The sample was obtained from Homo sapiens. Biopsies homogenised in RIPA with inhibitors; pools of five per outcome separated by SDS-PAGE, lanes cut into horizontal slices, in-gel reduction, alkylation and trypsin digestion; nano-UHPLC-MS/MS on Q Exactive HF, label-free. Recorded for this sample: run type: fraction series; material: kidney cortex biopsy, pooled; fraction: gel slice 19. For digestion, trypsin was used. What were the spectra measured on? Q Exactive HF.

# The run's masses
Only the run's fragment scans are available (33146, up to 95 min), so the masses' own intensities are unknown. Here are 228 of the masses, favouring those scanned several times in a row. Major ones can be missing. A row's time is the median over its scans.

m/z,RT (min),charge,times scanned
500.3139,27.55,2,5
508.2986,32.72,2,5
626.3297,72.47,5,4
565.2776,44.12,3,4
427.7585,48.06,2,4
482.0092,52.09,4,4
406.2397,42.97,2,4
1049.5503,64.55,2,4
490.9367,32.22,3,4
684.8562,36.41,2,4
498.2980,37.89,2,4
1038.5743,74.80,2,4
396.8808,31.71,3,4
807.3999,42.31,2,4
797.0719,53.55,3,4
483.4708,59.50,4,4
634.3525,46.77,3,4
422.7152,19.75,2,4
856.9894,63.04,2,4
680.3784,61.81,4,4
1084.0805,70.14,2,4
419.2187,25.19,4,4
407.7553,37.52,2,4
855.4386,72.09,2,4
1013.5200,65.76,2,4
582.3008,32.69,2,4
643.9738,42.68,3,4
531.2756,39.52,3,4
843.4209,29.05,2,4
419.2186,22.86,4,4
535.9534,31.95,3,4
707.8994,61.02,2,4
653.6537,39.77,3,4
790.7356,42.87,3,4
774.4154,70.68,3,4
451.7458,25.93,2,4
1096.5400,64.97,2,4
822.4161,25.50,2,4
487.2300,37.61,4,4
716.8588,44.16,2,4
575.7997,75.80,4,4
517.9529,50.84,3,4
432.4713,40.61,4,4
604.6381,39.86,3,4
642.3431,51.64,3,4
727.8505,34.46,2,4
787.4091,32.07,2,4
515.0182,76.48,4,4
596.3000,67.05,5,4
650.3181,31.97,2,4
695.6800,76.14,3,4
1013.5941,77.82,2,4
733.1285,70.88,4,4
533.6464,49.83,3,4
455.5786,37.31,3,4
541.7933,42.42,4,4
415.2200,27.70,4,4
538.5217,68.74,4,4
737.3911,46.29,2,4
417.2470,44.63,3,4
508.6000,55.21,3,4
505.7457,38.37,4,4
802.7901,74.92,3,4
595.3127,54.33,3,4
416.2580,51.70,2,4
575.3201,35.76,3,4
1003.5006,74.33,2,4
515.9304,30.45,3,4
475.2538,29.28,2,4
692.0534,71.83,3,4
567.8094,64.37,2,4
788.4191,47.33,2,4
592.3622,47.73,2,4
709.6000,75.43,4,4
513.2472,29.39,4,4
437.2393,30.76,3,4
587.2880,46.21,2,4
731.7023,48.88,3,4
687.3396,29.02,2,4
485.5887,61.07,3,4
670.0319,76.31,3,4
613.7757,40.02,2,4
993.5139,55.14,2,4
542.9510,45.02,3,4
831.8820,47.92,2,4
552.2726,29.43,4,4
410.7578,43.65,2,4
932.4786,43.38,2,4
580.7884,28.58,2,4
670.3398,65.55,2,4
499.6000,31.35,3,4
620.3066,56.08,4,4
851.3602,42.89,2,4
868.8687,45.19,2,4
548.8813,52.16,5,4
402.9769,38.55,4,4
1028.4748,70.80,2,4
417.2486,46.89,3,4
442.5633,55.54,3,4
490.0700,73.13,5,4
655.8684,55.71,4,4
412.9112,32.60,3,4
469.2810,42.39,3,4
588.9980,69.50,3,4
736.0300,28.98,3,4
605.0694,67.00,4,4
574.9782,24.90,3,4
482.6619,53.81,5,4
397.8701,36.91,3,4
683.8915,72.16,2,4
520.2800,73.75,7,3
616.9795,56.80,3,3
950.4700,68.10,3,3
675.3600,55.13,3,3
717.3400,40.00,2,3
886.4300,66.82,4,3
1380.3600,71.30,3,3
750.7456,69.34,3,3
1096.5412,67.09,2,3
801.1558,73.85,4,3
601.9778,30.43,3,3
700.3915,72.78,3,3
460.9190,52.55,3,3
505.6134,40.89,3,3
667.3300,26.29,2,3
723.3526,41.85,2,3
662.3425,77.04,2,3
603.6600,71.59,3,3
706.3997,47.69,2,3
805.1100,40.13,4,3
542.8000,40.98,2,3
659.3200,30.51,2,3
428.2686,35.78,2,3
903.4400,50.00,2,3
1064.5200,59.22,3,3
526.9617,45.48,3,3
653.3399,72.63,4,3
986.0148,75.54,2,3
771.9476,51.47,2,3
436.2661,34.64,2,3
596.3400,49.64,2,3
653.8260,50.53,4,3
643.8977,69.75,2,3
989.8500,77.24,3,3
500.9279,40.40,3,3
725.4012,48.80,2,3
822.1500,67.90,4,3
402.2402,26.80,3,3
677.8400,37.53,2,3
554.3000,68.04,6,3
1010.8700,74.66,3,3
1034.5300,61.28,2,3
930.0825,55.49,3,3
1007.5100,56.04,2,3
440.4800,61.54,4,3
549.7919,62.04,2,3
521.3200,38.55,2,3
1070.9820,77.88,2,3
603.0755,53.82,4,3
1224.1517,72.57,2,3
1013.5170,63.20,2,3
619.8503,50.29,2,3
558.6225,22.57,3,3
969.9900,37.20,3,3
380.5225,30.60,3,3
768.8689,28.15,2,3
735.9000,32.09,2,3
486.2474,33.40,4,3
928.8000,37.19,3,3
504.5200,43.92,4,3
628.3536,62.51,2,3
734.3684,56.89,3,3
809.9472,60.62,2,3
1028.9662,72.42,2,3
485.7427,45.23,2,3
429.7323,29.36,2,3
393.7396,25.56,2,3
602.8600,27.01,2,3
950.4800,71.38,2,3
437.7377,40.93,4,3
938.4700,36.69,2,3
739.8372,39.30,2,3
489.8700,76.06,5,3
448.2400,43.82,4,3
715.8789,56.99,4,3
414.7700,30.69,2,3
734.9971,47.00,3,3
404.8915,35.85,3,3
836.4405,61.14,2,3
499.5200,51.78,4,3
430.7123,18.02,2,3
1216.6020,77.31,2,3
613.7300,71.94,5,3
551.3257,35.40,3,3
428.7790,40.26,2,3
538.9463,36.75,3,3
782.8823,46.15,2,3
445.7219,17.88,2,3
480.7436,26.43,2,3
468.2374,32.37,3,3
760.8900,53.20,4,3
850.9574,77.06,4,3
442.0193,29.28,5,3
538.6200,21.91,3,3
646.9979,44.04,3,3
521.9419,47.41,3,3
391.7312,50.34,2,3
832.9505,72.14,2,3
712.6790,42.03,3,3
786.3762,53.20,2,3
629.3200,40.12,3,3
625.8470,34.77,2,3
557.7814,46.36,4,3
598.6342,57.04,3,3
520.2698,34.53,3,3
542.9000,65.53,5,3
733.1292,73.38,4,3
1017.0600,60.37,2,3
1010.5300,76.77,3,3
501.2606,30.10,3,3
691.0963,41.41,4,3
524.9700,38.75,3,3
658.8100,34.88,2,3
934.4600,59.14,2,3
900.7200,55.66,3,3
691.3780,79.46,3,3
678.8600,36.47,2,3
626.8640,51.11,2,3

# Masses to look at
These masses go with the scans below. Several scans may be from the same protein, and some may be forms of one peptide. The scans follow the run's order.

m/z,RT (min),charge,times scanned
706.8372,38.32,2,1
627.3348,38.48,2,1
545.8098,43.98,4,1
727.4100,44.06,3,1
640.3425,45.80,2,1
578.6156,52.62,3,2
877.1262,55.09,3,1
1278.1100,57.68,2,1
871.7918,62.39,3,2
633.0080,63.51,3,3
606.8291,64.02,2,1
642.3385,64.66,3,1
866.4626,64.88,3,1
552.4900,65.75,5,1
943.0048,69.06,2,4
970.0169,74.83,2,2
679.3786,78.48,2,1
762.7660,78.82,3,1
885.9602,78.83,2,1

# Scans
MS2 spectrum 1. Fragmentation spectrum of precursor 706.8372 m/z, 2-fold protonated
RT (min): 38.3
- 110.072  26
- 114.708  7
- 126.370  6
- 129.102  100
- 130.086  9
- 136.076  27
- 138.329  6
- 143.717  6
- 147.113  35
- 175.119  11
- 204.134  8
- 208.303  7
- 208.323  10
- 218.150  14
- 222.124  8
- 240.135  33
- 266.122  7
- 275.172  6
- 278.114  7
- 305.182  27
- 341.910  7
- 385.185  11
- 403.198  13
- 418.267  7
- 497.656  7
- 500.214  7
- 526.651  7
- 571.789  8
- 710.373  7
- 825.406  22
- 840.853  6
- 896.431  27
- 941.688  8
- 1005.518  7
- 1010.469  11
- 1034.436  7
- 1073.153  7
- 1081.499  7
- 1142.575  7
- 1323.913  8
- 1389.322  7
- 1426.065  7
Candidate: (pyro)-QKYNADYELSAK (0.99)
Peak annotations:
y1 147.113
y2 218.150
y3 305.182
y4 418.267
y6 710.373
y7 825.406
y8 896.431
b2 240.135
b3 403.198
y1-H2O 129.102
y1-NH3 130.086
b2-H2O 222.124
b3-H2O 385.185
b4-NH3 500.214
int. YN 278.114
Imm-Y 136.076

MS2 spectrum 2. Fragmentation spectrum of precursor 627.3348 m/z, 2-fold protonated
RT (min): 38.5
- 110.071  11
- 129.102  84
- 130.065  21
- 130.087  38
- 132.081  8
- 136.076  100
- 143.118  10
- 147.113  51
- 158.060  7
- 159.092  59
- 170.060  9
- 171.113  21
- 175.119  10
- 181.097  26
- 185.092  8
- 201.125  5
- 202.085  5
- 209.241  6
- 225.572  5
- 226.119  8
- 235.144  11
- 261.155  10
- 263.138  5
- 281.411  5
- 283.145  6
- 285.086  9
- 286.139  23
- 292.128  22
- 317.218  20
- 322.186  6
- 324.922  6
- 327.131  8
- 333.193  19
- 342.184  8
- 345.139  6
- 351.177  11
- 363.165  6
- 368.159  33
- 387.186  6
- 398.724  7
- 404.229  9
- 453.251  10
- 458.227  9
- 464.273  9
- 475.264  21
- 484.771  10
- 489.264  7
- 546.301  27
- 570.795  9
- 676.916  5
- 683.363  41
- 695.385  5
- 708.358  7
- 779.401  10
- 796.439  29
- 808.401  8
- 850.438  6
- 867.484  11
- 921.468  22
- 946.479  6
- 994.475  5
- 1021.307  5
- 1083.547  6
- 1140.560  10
Candidate: LGDTALHAAAWK (0.99)
Peak annotations:
y1 147.113
y2 333.193
y3 404.229
y4 475.264
y5 546.301
y6 683.363
y6(2+) 342.184
y7 796.439
y7(2+) 398.724
y8 867.484
y9(2+) 484.771
y10 1083.547
y11 1140.560
y11(2+) 570.795
b2 171.113
b3 286.139
b4 387.186
b5 458.227
b7 708.358
b8 779.401
b9 850.438
b10 921.468
y1-H2O 129.102
y1-NH3 130.087
a2 143.118
int. ALH 322.186
int. GDTA 345.139
int. HAAA 351.177
Imm-H 110.071
Imm-W 159.092

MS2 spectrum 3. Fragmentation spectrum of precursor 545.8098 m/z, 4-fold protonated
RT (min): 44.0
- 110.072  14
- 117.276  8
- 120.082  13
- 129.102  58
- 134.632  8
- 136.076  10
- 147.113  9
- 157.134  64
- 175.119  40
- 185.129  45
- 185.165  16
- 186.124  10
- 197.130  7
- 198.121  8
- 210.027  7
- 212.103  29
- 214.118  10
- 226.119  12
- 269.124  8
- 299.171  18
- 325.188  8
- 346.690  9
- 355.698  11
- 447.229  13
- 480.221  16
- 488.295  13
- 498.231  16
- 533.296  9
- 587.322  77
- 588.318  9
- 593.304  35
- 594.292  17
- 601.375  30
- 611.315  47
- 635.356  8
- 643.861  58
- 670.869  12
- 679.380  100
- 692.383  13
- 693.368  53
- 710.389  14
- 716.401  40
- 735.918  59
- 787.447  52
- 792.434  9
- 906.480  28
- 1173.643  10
Candidate: QASPNIVIALSGNKADLANKR (0.99)
Peak annotations:
y1 175.119
y4 488.295
y5 601.375
y6 716.401
y7 787.447
y11 1173.643
y11(2+) 587.322
y12(2+) 643.861
y13(2+) 679.380
y14(2+) 735.918
b5 498.231
b6 611.315
b7 710.389
y12-NH3(2+) 635.356
y13-NH3(2+) 670.869
b3-H2O 269.124
b5-H2O 480.221
b6-H2O 593.304
b6-NH3 594.292
b7-H2O 692.383
b7-NH3 693.368
int. IA-CO 157.134
int. IA 185.129
int. PN 212.103
int. LAN 299.171
int. PNI 325.188

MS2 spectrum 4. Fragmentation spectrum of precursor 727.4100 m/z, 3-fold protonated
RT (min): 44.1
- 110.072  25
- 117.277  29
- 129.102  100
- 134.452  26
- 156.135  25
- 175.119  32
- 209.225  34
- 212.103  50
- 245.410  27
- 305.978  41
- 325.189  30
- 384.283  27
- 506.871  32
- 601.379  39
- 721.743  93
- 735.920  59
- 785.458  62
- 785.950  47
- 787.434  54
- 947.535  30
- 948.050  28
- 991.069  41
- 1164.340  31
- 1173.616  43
The same neutral mass as scan 3, in a different charge state and at about the same time. Shared peaks include that scan's y1, y5, y7 and y14(2+).
Candidate: QASPNIVIALSGNKADLANKR (0.90)
Peak annotations:
y1 175.119
y5 601.379
y7 787.434
y11 1173.616
y14(2+) 735.920
y15(2+) 785.458
y18(2+) 947.535
y19(2+) 991.069
p-NH3(3+) 721.743
int. PN 212.103
int. PNI 325.189

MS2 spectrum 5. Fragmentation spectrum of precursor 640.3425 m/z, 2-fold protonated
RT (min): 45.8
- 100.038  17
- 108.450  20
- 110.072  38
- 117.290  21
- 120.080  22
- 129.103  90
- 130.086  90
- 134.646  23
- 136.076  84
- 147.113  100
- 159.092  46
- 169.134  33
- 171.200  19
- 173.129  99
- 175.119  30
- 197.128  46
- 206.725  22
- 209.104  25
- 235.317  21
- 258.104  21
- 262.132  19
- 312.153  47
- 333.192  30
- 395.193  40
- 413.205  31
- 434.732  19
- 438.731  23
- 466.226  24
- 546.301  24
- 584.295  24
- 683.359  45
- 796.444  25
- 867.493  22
Relative to scan 2, the neutral mass is about 26.02 Da heavier. The peaks in common include that scan's y1, y2, y5, y6, y7 and y8. Shifted by that mass: scan 2's b2 to 197.128, b3 to 312.153, b4 to 413.205.
Candidate: (+26)-LGDTALHAAAWK (0.90)
Peak annotations:
y1 147.113
y2 333.192
y5 546.301
y6 683.359
y7 796.444
y8 867.493
b2 197.128
b3 312.153
b4 413.205
b9(2+) 438.731
y1-H2O 129.103
y1-NH3 130.086
b4-H2O 395.193
b5-H2O 466.226
a2 169.134
int. HA 209.104
Imm-H 110.072
Imm-W 159.092

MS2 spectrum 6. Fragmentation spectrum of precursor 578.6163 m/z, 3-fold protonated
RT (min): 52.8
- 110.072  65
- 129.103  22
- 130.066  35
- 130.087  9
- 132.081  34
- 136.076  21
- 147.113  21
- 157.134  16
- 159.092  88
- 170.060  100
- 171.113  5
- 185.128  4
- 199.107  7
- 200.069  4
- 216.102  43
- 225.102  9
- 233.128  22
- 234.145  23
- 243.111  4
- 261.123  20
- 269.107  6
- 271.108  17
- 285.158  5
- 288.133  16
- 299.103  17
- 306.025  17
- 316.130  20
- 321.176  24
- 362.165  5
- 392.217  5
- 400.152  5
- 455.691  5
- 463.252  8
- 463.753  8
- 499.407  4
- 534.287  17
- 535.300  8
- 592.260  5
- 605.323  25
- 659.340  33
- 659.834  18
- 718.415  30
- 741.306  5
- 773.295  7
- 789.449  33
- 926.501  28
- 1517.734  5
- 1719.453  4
Candidate: WETPYMHALAAAASSK (0.99)
Peak annotations:
y1 147.113
y2 234.145
y3 321.176
y4 392.217
y5 463.252
y6 534.287
y7 605.323
y8 718.415
y9 789.449
y10 926.501
y10(2+) 463.753
y13(2+) 659.340
b2 316.130
y1-H2O 129.103
y1-NH3 130.087
a2 288.133
int. AL-CO 157.134
int. TP-CO 171.113
int. AL 185.128
int. TP 199.107
int. PY-CO 233.128
int. PY 261.123
int. MH 269.107
int. AAAA 285.158
Imm-H 110.072
Imm-Y 136.076
Imm-W 159.092

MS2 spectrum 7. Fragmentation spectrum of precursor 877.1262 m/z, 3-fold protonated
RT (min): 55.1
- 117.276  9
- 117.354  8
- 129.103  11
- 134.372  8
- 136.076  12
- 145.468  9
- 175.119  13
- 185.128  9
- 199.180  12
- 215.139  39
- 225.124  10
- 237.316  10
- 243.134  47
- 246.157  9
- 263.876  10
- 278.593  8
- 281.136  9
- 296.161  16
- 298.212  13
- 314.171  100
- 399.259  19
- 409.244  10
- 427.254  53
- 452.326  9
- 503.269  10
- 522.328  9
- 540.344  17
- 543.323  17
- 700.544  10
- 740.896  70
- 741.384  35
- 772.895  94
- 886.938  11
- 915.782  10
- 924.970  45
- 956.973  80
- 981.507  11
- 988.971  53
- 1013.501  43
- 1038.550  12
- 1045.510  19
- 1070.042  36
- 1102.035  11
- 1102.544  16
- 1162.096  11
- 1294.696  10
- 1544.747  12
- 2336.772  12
Candidate: ELAILLGM(ox)LDPAEKDEKGM(ox)PVTAR (0.90)
Peak annotations:
y1 175.119
y2 246.157
y5 543.323
y14 1544.747
y14(2+) 772.895
y16(2+) 886.938
y18(2+) 988.971
y19(2+) 1045.510
b2 243.134
b3 314.171
b4 427.254
b5 540.344
y18-CH4SO(2+) 956.973
b2-H2O 225.124
b3-H2O 296.161
b4-H2O 409.244
b5-H2O 522.328
a2 215.139
a4 399.259
int. LA 185.128
int. LAI 298.212

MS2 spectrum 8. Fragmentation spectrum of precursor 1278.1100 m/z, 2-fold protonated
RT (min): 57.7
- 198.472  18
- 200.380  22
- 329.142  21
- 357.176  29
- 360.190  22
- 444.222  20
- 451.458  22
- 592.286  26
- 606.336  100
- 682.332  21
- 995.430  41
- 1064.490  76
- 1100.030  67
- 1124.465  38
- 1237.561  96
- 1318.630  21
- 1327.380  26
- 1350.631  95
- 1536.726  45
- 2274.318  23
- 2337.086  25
Candidate: VQEAPIDEHWIIEC(cam)NDGVFQR (0.90)
Peak annotations:
y5 606.336
y8 995.430
y9 1124.465
y10 1237.561
y11 1350.631
y12 1536.726
y17(2+) 1064.490
y18(2+) 1100.030
b3 357.176
b11 1318.630
int. QEA 329.142

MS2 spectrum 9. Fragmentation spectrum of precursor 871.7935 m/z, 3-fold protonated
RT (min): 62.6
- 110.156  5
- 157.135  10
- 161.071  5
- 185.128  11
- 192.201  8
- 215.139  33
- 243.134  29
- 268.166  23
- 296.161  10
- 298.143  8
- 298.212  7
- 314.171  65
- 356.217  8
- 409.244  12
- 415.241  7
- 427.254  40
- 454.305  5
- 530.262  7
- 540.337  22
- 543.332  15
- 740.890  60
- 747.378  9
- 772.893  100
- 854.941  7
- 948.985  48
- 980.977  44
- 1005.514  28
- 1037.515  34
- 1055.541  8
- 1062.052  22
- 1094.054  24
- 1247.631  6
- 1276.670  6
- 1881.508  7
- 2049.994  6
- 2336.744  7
Against scan 7, this peptide measures about 16.00 Da lighter. Shared peaks include scan 7's b2, b3, b4, b5, y5 and y14(2+). Shifted by that mass, divided by the ion's charge: scan 7's y18(2+) to 980.977, y19(2+) to 1037.515.
Candidate: ELAILLGMLDPAEKDEKGM(ox)PVTAR (0.90)
Peak annotations:
y5 543.332
y7 747.378
y11 1247.631
y14(2+) 772.893
y18(2+) 980.977
y19(2+) 1037.515
y20(2+) 1094.054
b2 243.134
b3 314.171
b4 427.254
b5 540.337
y10-CH4SO 1055.541
y14-CH4SO(2+) 740.890
y19-CH4SO(2+) 1005.514
y20-CH4SO(2+) 1062.052
b3-H2O 296.161
b4-H2O 409.244
a2 215.139
int. LA-CO 157.135
int. LA 185.128
int. LAI 298.212

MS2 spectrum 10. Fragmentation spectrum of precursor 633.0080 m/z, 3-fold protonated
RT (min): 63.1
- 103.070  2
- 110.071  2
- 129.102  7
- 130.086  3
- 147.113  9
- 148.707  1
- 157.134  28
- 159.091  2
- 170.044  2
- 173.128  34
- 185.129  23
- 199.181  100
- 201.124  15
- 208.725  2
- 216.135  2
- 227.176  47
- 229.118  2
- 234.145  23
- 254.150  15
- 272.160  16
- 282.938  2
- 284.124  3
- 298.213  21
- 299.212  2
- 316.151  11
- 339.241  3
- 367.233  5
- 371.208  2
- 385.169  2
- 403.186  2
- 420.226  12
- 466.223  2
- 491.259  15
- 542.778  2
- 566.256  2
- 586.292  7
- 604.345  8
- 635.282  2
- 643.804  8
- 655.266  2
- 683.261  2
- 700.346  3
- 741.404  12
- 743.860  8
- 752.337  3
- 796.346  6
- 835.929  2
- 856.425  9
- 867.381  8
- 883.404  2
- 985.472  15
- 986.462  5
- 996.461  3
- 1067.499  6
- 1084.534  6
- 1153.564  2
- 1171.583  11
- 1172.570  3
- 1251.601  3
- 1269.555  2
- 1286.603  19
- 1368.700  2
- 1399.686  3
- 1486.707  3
Candidate: LIALSIDSVEDHLAWSK (0.99)
Peak annotations:
y1 147.113
y2 234.145
y3 420.226
y4 491.259
y5 604.345
y6 741.404
y6(2+) 371.208
y7 856.425
y8 985.472
y9 1084.534
y9(2+) 542.778
y10 1171.583
y10(2+) 586.292
y11 1286.603
y11(2+) 643.804
y12 1399.686
y12(2+) 700.346
y13 1486.707
y13(2+) 743.860
y15(2+) 835.929
b2 227.176
b3 298.213
y1-H2O 129.102
y1-NH3 130.086
y2-H2O 216.135
y9-NH3 1067.499
y10-H2O 1153.564
y11-NH3 1269.555
y11-NH3(2+) 635.282
a2 199.181
int. IA-CO 157.134
int. LS-CO 173.128
int. IA 185.129
int. LS 201.124
int. ID 229.118
int. ALS-H2O 254.150
int. ALS 272.160
int. SID 316.151
Imm-H 110.071
Imm-W 159.091

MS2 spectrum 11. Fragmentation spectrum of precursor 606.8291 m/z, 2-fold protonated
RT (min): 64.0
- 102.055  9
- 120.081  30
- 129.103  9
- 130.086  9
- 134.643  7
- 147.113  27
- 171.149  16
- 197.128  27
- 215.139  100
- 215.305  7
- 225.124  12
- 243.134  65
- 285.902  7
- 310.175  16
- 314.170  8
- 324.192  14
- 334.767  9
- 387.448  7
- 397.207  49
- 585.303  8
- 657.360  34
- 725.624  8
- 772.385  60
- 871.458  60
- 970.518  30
Candidate: ELVVDFLSYK (0.99)
Peak annotations:
y1 147.113
y2 310.175
y3 397.207
y5 657.360
y6 772.385
y7 871.458
y8 970.518
b2 243.134
y1-H2O 129.103
y1-NH3 130.086
b2-H2O 225.124
b3-H2O 324.192
a1 102.055
a2 215.139
int. VVD 314.170
Imm-F 120.081

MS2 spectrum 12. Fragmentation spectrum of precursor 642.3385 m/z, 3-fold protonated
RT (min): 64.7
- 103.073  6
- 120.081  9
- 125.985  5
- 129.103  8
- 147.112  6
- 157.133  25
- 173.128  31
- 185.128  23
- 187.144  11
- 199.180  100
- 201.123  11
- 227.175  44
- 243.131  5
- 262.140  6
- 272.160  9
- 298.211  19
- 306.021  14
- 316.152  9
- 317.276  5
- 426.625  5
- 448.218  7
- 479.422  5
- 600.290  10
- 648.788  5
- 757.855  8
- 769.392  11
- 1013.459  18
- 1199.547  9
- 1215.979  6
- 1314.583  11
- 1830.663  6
Against scan 10, the neutral mass is about 27.99 Da heavier. The peaks in common include that scan's b2, b3 and y1. Moved by the same mass, divided by the ion's charge: that scan's y2 to 262.140, y3 to 448.218, y6 to 769.392, y8 to 1013.459, y10(2+) to 600.290.
Candidate: LIALSIDSVEDHLAWS(fo)K (0.90)
Peak annotations:
y1 147.112
y2 262.140
y3 448.218
y6 769.392
y8 1013.459
y10 1199.547
y10(2+) 600.290
y11 1314.583
y13(2+) 757.855
b2 227.175
b3 298.211
y1-H2O 129.103
y11-H2O(2+) 648.788
a2 199.180
int. IA-CO 157.133
int. LS-CO 173.128
int. IA 185.128
int. LS 201.123
int. ALS 272.160

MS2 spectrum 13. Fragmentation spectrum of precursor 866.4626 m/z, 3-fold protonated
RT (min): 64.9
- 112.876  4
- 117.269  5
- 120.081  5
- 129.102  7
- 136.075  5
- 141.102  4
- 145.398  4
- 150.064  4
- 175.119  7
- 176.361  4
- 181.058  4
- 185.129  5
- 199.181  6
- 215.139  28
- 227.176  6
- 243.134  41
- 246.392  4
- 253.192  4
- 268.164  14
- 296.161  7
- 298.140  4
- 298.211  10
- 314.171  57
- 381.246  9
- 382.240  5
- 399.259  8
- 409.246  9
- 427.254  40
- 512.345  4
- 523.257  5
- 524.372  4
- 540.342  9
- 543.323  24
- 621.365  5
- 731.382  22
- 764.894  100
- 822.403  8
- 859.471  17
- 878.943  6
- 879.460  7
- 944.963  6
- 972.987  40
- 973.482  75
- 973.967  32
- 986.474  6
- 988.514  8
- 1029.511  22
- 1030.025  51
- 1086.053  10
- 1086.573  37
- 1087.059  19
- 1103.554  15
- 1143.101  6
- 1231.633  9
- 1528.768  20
Relative to scan 9, this peptide measures about 15.99 Da lighter. Recurring here: scan 9's b2, b3, b4, b5 and y5. Moved by the same mass, divided by the ion's charge: that scan's y7 to 731.382, y11 to 1231.633, y14(2+) to 764.894, y18(2+) to 972.987, y19(2+) to 1029.511.
Candidate: ELAILLGMLDPAEKDEKGMPVTAR (0.99)
Peak annotations:
y1 175.119
y5 543.323
y7 731.382
y8 859.471
y9 988.514
y10 1103.554
y11 1231.633
y14 1528.768
y14(2+) 764.894
y15(2+) 822.403
y16(2+) 878.943
y18(2+) 972.987
y19(2+) 1029.511
y20(2+) 1086.053
b2 243.134
b3 314.171
b4 427.254
b5 540.342
b3-H2O 296.161
b4-H2O 409.246
a2 215.139
a4 399.259
a5 512.345
int. LA 185.129
int. IL-CO 199.181
int. IL 227.176
int. PAE 298.140
int. LAI 298.211
y18(2+) M+1 973.482

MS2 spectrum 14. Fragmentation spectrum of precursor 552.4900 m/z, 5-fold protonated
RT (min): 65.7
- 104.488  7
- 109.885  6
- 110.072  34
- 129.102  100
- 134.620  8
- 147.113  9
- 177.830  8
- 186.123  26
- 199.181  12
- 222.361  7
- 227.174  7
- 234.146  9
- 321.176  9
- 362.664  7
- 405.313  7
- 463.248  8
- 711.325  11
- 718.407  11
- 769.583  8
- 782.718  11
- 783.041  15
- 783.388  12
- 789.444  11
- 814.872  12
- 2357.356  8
Candidate: ILGKPVMERWETPYMHALAAAASSK as its M+1 isotope (0.90)
Peak annotations:
y1 147.113
y2 234.146
y3 321.176
y5 463.248
y8 718.407
y9 789.444
y21(3+) 782.718
b2 227.174
y1-H2O 129.102
a2 199.181
Imm-H 110.072

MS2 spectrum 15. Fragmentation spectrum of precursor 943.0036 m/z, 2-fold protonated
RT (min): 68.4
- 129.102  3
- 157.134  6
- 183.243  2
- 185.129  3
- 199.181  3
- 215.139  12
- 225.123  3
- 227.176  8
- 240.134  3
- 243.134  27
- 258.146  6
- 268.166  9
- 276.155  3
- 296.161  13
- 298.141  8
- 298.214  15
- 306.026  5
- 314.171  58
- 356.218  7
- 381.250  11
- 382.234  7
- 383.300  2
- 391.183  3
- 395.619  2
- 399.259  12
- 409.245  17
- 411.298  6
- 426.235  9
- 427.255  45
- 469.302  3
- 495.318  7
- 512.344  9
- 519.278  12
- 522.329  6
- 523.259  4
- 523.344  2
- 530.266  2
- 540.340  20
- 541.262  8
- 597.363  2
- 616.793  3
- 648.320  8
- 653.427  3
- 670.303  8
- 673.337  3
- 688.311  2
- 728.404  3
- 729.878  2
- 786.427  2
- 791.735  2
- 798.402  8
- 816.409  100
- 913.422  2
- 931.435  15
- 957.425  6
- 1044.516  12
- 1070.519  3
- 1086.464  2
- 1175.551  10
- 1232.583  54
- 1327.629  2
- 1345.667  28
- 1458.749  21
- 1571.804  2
Against scan 13, this peptide measures about 712.37 Da lighter. Shared peaks include scan 13's b2, b3, b4 and b5. Shifted by that mass, divided by the ion's charge: scan 13's y10 to 391.183 (y3 here), y14 to 816.409 (y7 here), y18(2+) to 616.793 (y11(2+) here), y19(2+) to 673.337 (y12(2+) here), y20(2+) to 729.878 (y13(2+) here).
Candidate: ELAILLGMLDPAEKDEK (0.99)
Peak annotations:
y2 276.155
y3 391.183
y4 519.278
y5 648.320
y7 816.409
y8 931.435
y9 1044.516
y10 1175.551
y11 1232.583
y11(2+) 616.793
y12 1345.667
y12(2+) 673.337
y13 1458.749
y13(2+) 729.878
y14(2+) 786.427
b2 243.134
b3 314.171
b4 427.255
b5 540.340
b6 653.427
y1-H2O 129.102
y2-H2O 258.146
y7-H2O 798.402
y8-H2O 913.422
b2-H2O 225.123
b3-H2O 296.161
b4-H2O 409.245
b5-H2O 522.329
a2 215.139
a4 399.259
a5 512.344
int. LA-CO 157.134
int. LA 185.129
int. IL-CO 199.181
int. IL 227.176
int. PAE 298.141
int. LAI 298.214
int. LAIL 411.298
int. PAEK 426.235
int. PAEKD 541.262
int. PAEKDE 670.303

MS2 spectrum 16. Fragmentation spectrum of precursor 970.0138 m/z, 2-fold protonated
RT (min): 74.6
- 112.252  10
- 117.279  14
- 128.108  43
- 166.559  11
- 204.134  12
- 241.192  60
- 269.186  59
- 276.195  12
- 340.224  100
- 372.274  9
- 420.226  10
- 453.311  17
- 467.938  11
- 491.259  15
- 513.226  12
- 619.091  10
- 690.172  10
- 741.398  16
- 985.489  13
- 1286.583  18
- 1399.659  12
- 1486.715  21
Compared with scan 10, the neutral mass is about 42.01 Da heavier. Shared peaks include scan 10's y3, y4, y6, y8, y11, y12 and y13. Moved by the same mass: that scan's b2 to 269.186, b3 to 340.224.
Candidate: (ac)-LIALSIDSVEDHLAWSK (0.85) / something else (0.15)
Peak annotations:
y3 420.226
y4 491.259
y6 741.398
y8 985.489
y11 1286.583
y12 1399.659
y13 1486.715
b2 269.186
b3 340.224
b4 453.311
a1 128.108
a2 241.192

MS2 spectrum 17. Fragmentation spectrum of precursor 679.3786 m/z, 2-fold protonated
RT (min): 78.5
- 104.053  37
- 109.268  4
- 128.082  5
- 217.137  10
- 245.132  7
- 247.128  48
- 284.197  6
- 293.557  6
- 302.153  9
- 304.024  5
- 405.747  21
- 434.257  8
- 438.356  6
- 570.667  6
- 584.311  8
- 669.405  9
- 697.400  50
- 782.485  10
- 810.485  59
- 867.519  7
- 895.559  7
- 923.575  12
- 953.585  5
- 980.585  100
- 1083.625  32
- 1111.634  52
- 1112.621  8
Candidate: NRELAILLGMLD (0.99)
Peak annotations:
y2 247.128
b5 584.311
b6 697.400
b7 810.485
b7(2+) 405.747
b8 923.575
b9 980.585
b10 1111.634
a6 669.405
a7 782.485
int. ML-CO 217.137
int. ML 245.132
int. LLG 284.197
int. LGM 302.153
Imm-M 104.053

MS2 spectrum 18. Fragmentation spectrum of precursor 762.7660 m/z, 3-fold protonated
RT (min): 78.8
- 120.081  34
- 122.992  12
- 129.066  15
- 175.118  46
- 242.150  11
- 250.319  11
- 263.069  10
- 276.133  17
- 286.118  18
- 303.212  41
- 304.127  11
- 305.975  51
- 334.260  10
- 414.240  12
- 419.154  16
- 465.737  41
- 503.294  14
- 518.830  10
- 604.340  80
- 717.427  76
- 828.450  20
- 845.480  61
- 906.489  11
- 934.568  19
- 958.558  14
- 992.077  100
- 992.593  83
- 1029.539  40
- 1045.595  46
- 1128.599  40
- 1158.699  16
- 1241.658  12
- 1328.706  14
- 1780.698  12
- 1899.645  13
Candidate: (ac)-NFDEILRVVISLQLTAEKR (0.85) / something else (0.15)
Peak annotations:
y1 175.118
y2 303.212
y4 503.294
y5 604.340
y6 717.427
y7 845.480
y8 958.558
y9 1045.595
y16(2+) 934.568
y17(2+) 992.077
b2 304.127
b3 419.154
b7(2+) 465.737
b8 1029.539
b9 1128.599
b11 1328.706
y3-H2O 414.240
y7-NH3 828.450
b2-H2O 286.118
a1 129.066
a2 276.133
int. LQ 242.150
Imm-F 120.081

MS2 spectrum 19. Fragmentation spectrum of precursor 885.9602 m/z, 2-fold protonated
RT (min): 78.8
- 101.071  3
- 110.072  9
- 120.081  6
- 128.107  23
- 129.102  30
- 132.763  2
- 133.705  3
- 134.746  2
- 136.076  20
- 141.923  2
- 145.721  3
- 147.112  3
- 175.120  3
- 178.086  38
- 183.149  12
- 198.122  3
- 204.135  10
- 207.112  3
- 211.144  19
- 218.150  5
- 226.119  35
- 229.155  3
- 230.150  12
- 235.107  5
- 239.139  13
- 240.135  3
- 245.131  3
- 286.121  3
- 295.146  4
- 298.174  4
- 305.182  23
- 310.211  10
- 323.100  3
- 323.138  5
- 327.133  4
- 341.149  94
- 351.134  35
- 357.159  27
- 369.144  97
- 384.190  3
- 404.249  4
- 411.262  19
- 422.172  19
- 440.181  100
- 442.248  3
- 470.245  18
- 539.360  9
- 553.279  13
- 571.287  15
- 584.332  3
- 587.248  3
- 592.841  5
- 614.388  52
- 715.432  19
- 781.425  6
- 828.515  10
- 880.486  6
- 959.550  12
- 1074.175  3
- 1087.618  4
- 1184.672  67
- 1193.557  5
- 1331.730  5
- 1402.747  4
Candidate: (ac)-YYAFPQMITPLVTKG (0.85) / something else (0.15)
Peak annotations:
y2 204.135
y3 305.182
y4 404.249
y6 614.388
y7 715.432
y8 828.515
y9 959.550
y10 1087.618
y11 1184.672
y11(2+) 592.841
y12 1331.730
b2 369.144
b3 440.181
b4 587.248
y11-NH3(2+) 584.332
b2-H2O 351.134
b3-H2O 422.172
a1 178.086
a2 341.149
int. PL-CO 183.149
int. PQ-CO 198.122
int. YA-CO 207.112
int. PL 211.144
int. PQ 226.119
int. TK 230.150
int. YA 235.107
int. MI 245.131
int. PLV 310.211
int. PQM 357.159
int. TPLV 411.262
int. PQMI 470.245
int. PQMIT 571.287
Imm-Q 101.071
Imm-F 120.081
Imm-Y 136.076

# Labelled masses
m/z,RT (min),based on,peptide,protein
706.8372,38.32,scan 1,(pyro)-QKYNADYELSAK,MTX3
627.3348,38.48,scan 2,LGDTALHAAAWK,OSTF1
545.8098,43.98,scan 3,QASPNIVIALSGNKADLANKR,RAB5A
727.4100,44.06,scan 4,QASPNIVIALSGNKADLANKR,RAB5A
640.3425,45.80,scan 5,(+26)-LGDTALHAAAWK,OSTF1
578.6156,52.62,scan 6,WETPYMHALAAAASSK,GAMT
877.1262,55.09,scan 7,ELAILLGM(ox)LDPAEKDEKGM(ox)PVTAR,PRDX6
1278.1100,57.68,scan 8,VQEAPIDEHWIIEC(cam)NDGVFQR,GAMT
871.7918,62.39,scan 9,ELAILLGMLDPAEKDEKGM(ox)PVTAR,PRDX6
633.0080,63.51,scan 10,LIALSIDSVEDHLAWSK,PRDX6
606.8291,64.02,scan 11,ELVVDFLSYK,BCL2L1
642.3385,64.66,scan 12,LIALSIDSVEDHLAWS(fo)K,PRDX6
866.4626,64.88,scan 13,ELAILLGMLDPAEKDEKGMPVTAR,PRDX6
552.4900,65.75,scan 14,ILGKPVMERWETPYMHALAAAASSK as its M+1 isotope,GAMT
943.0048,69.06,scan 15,ELAILLGMLDPAEKDEK,PRDX6
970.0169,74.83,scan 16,(ac)-LIALSIDSVEDHLAWSK,PRDX6
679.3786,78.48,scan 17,NRELAILLGMLD,PRDX6
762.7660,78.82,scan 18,(ac)-NFDEILRVVISLQLTAEKR,PRDX6
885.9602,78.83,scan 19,(ac)-YYAFPQMITPLVTKG,GAMT

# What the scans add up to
- Scans 6, 8, 14 and 19: 4 peptides of Guanidinoacetate N-methyltransferase (GAMT, Q14353). These scans cover residues 36-60, 78-98 and 222-236 of its 236 residues.
- Scans 7, 9, 10, 12, 13, 15, 16, 17 and 18: 5 peptides of Peroxiredoxin-6 (PRDX6, P30041). These scans cover residues 68-84, 107-132 and 156-174 of its 224 residues.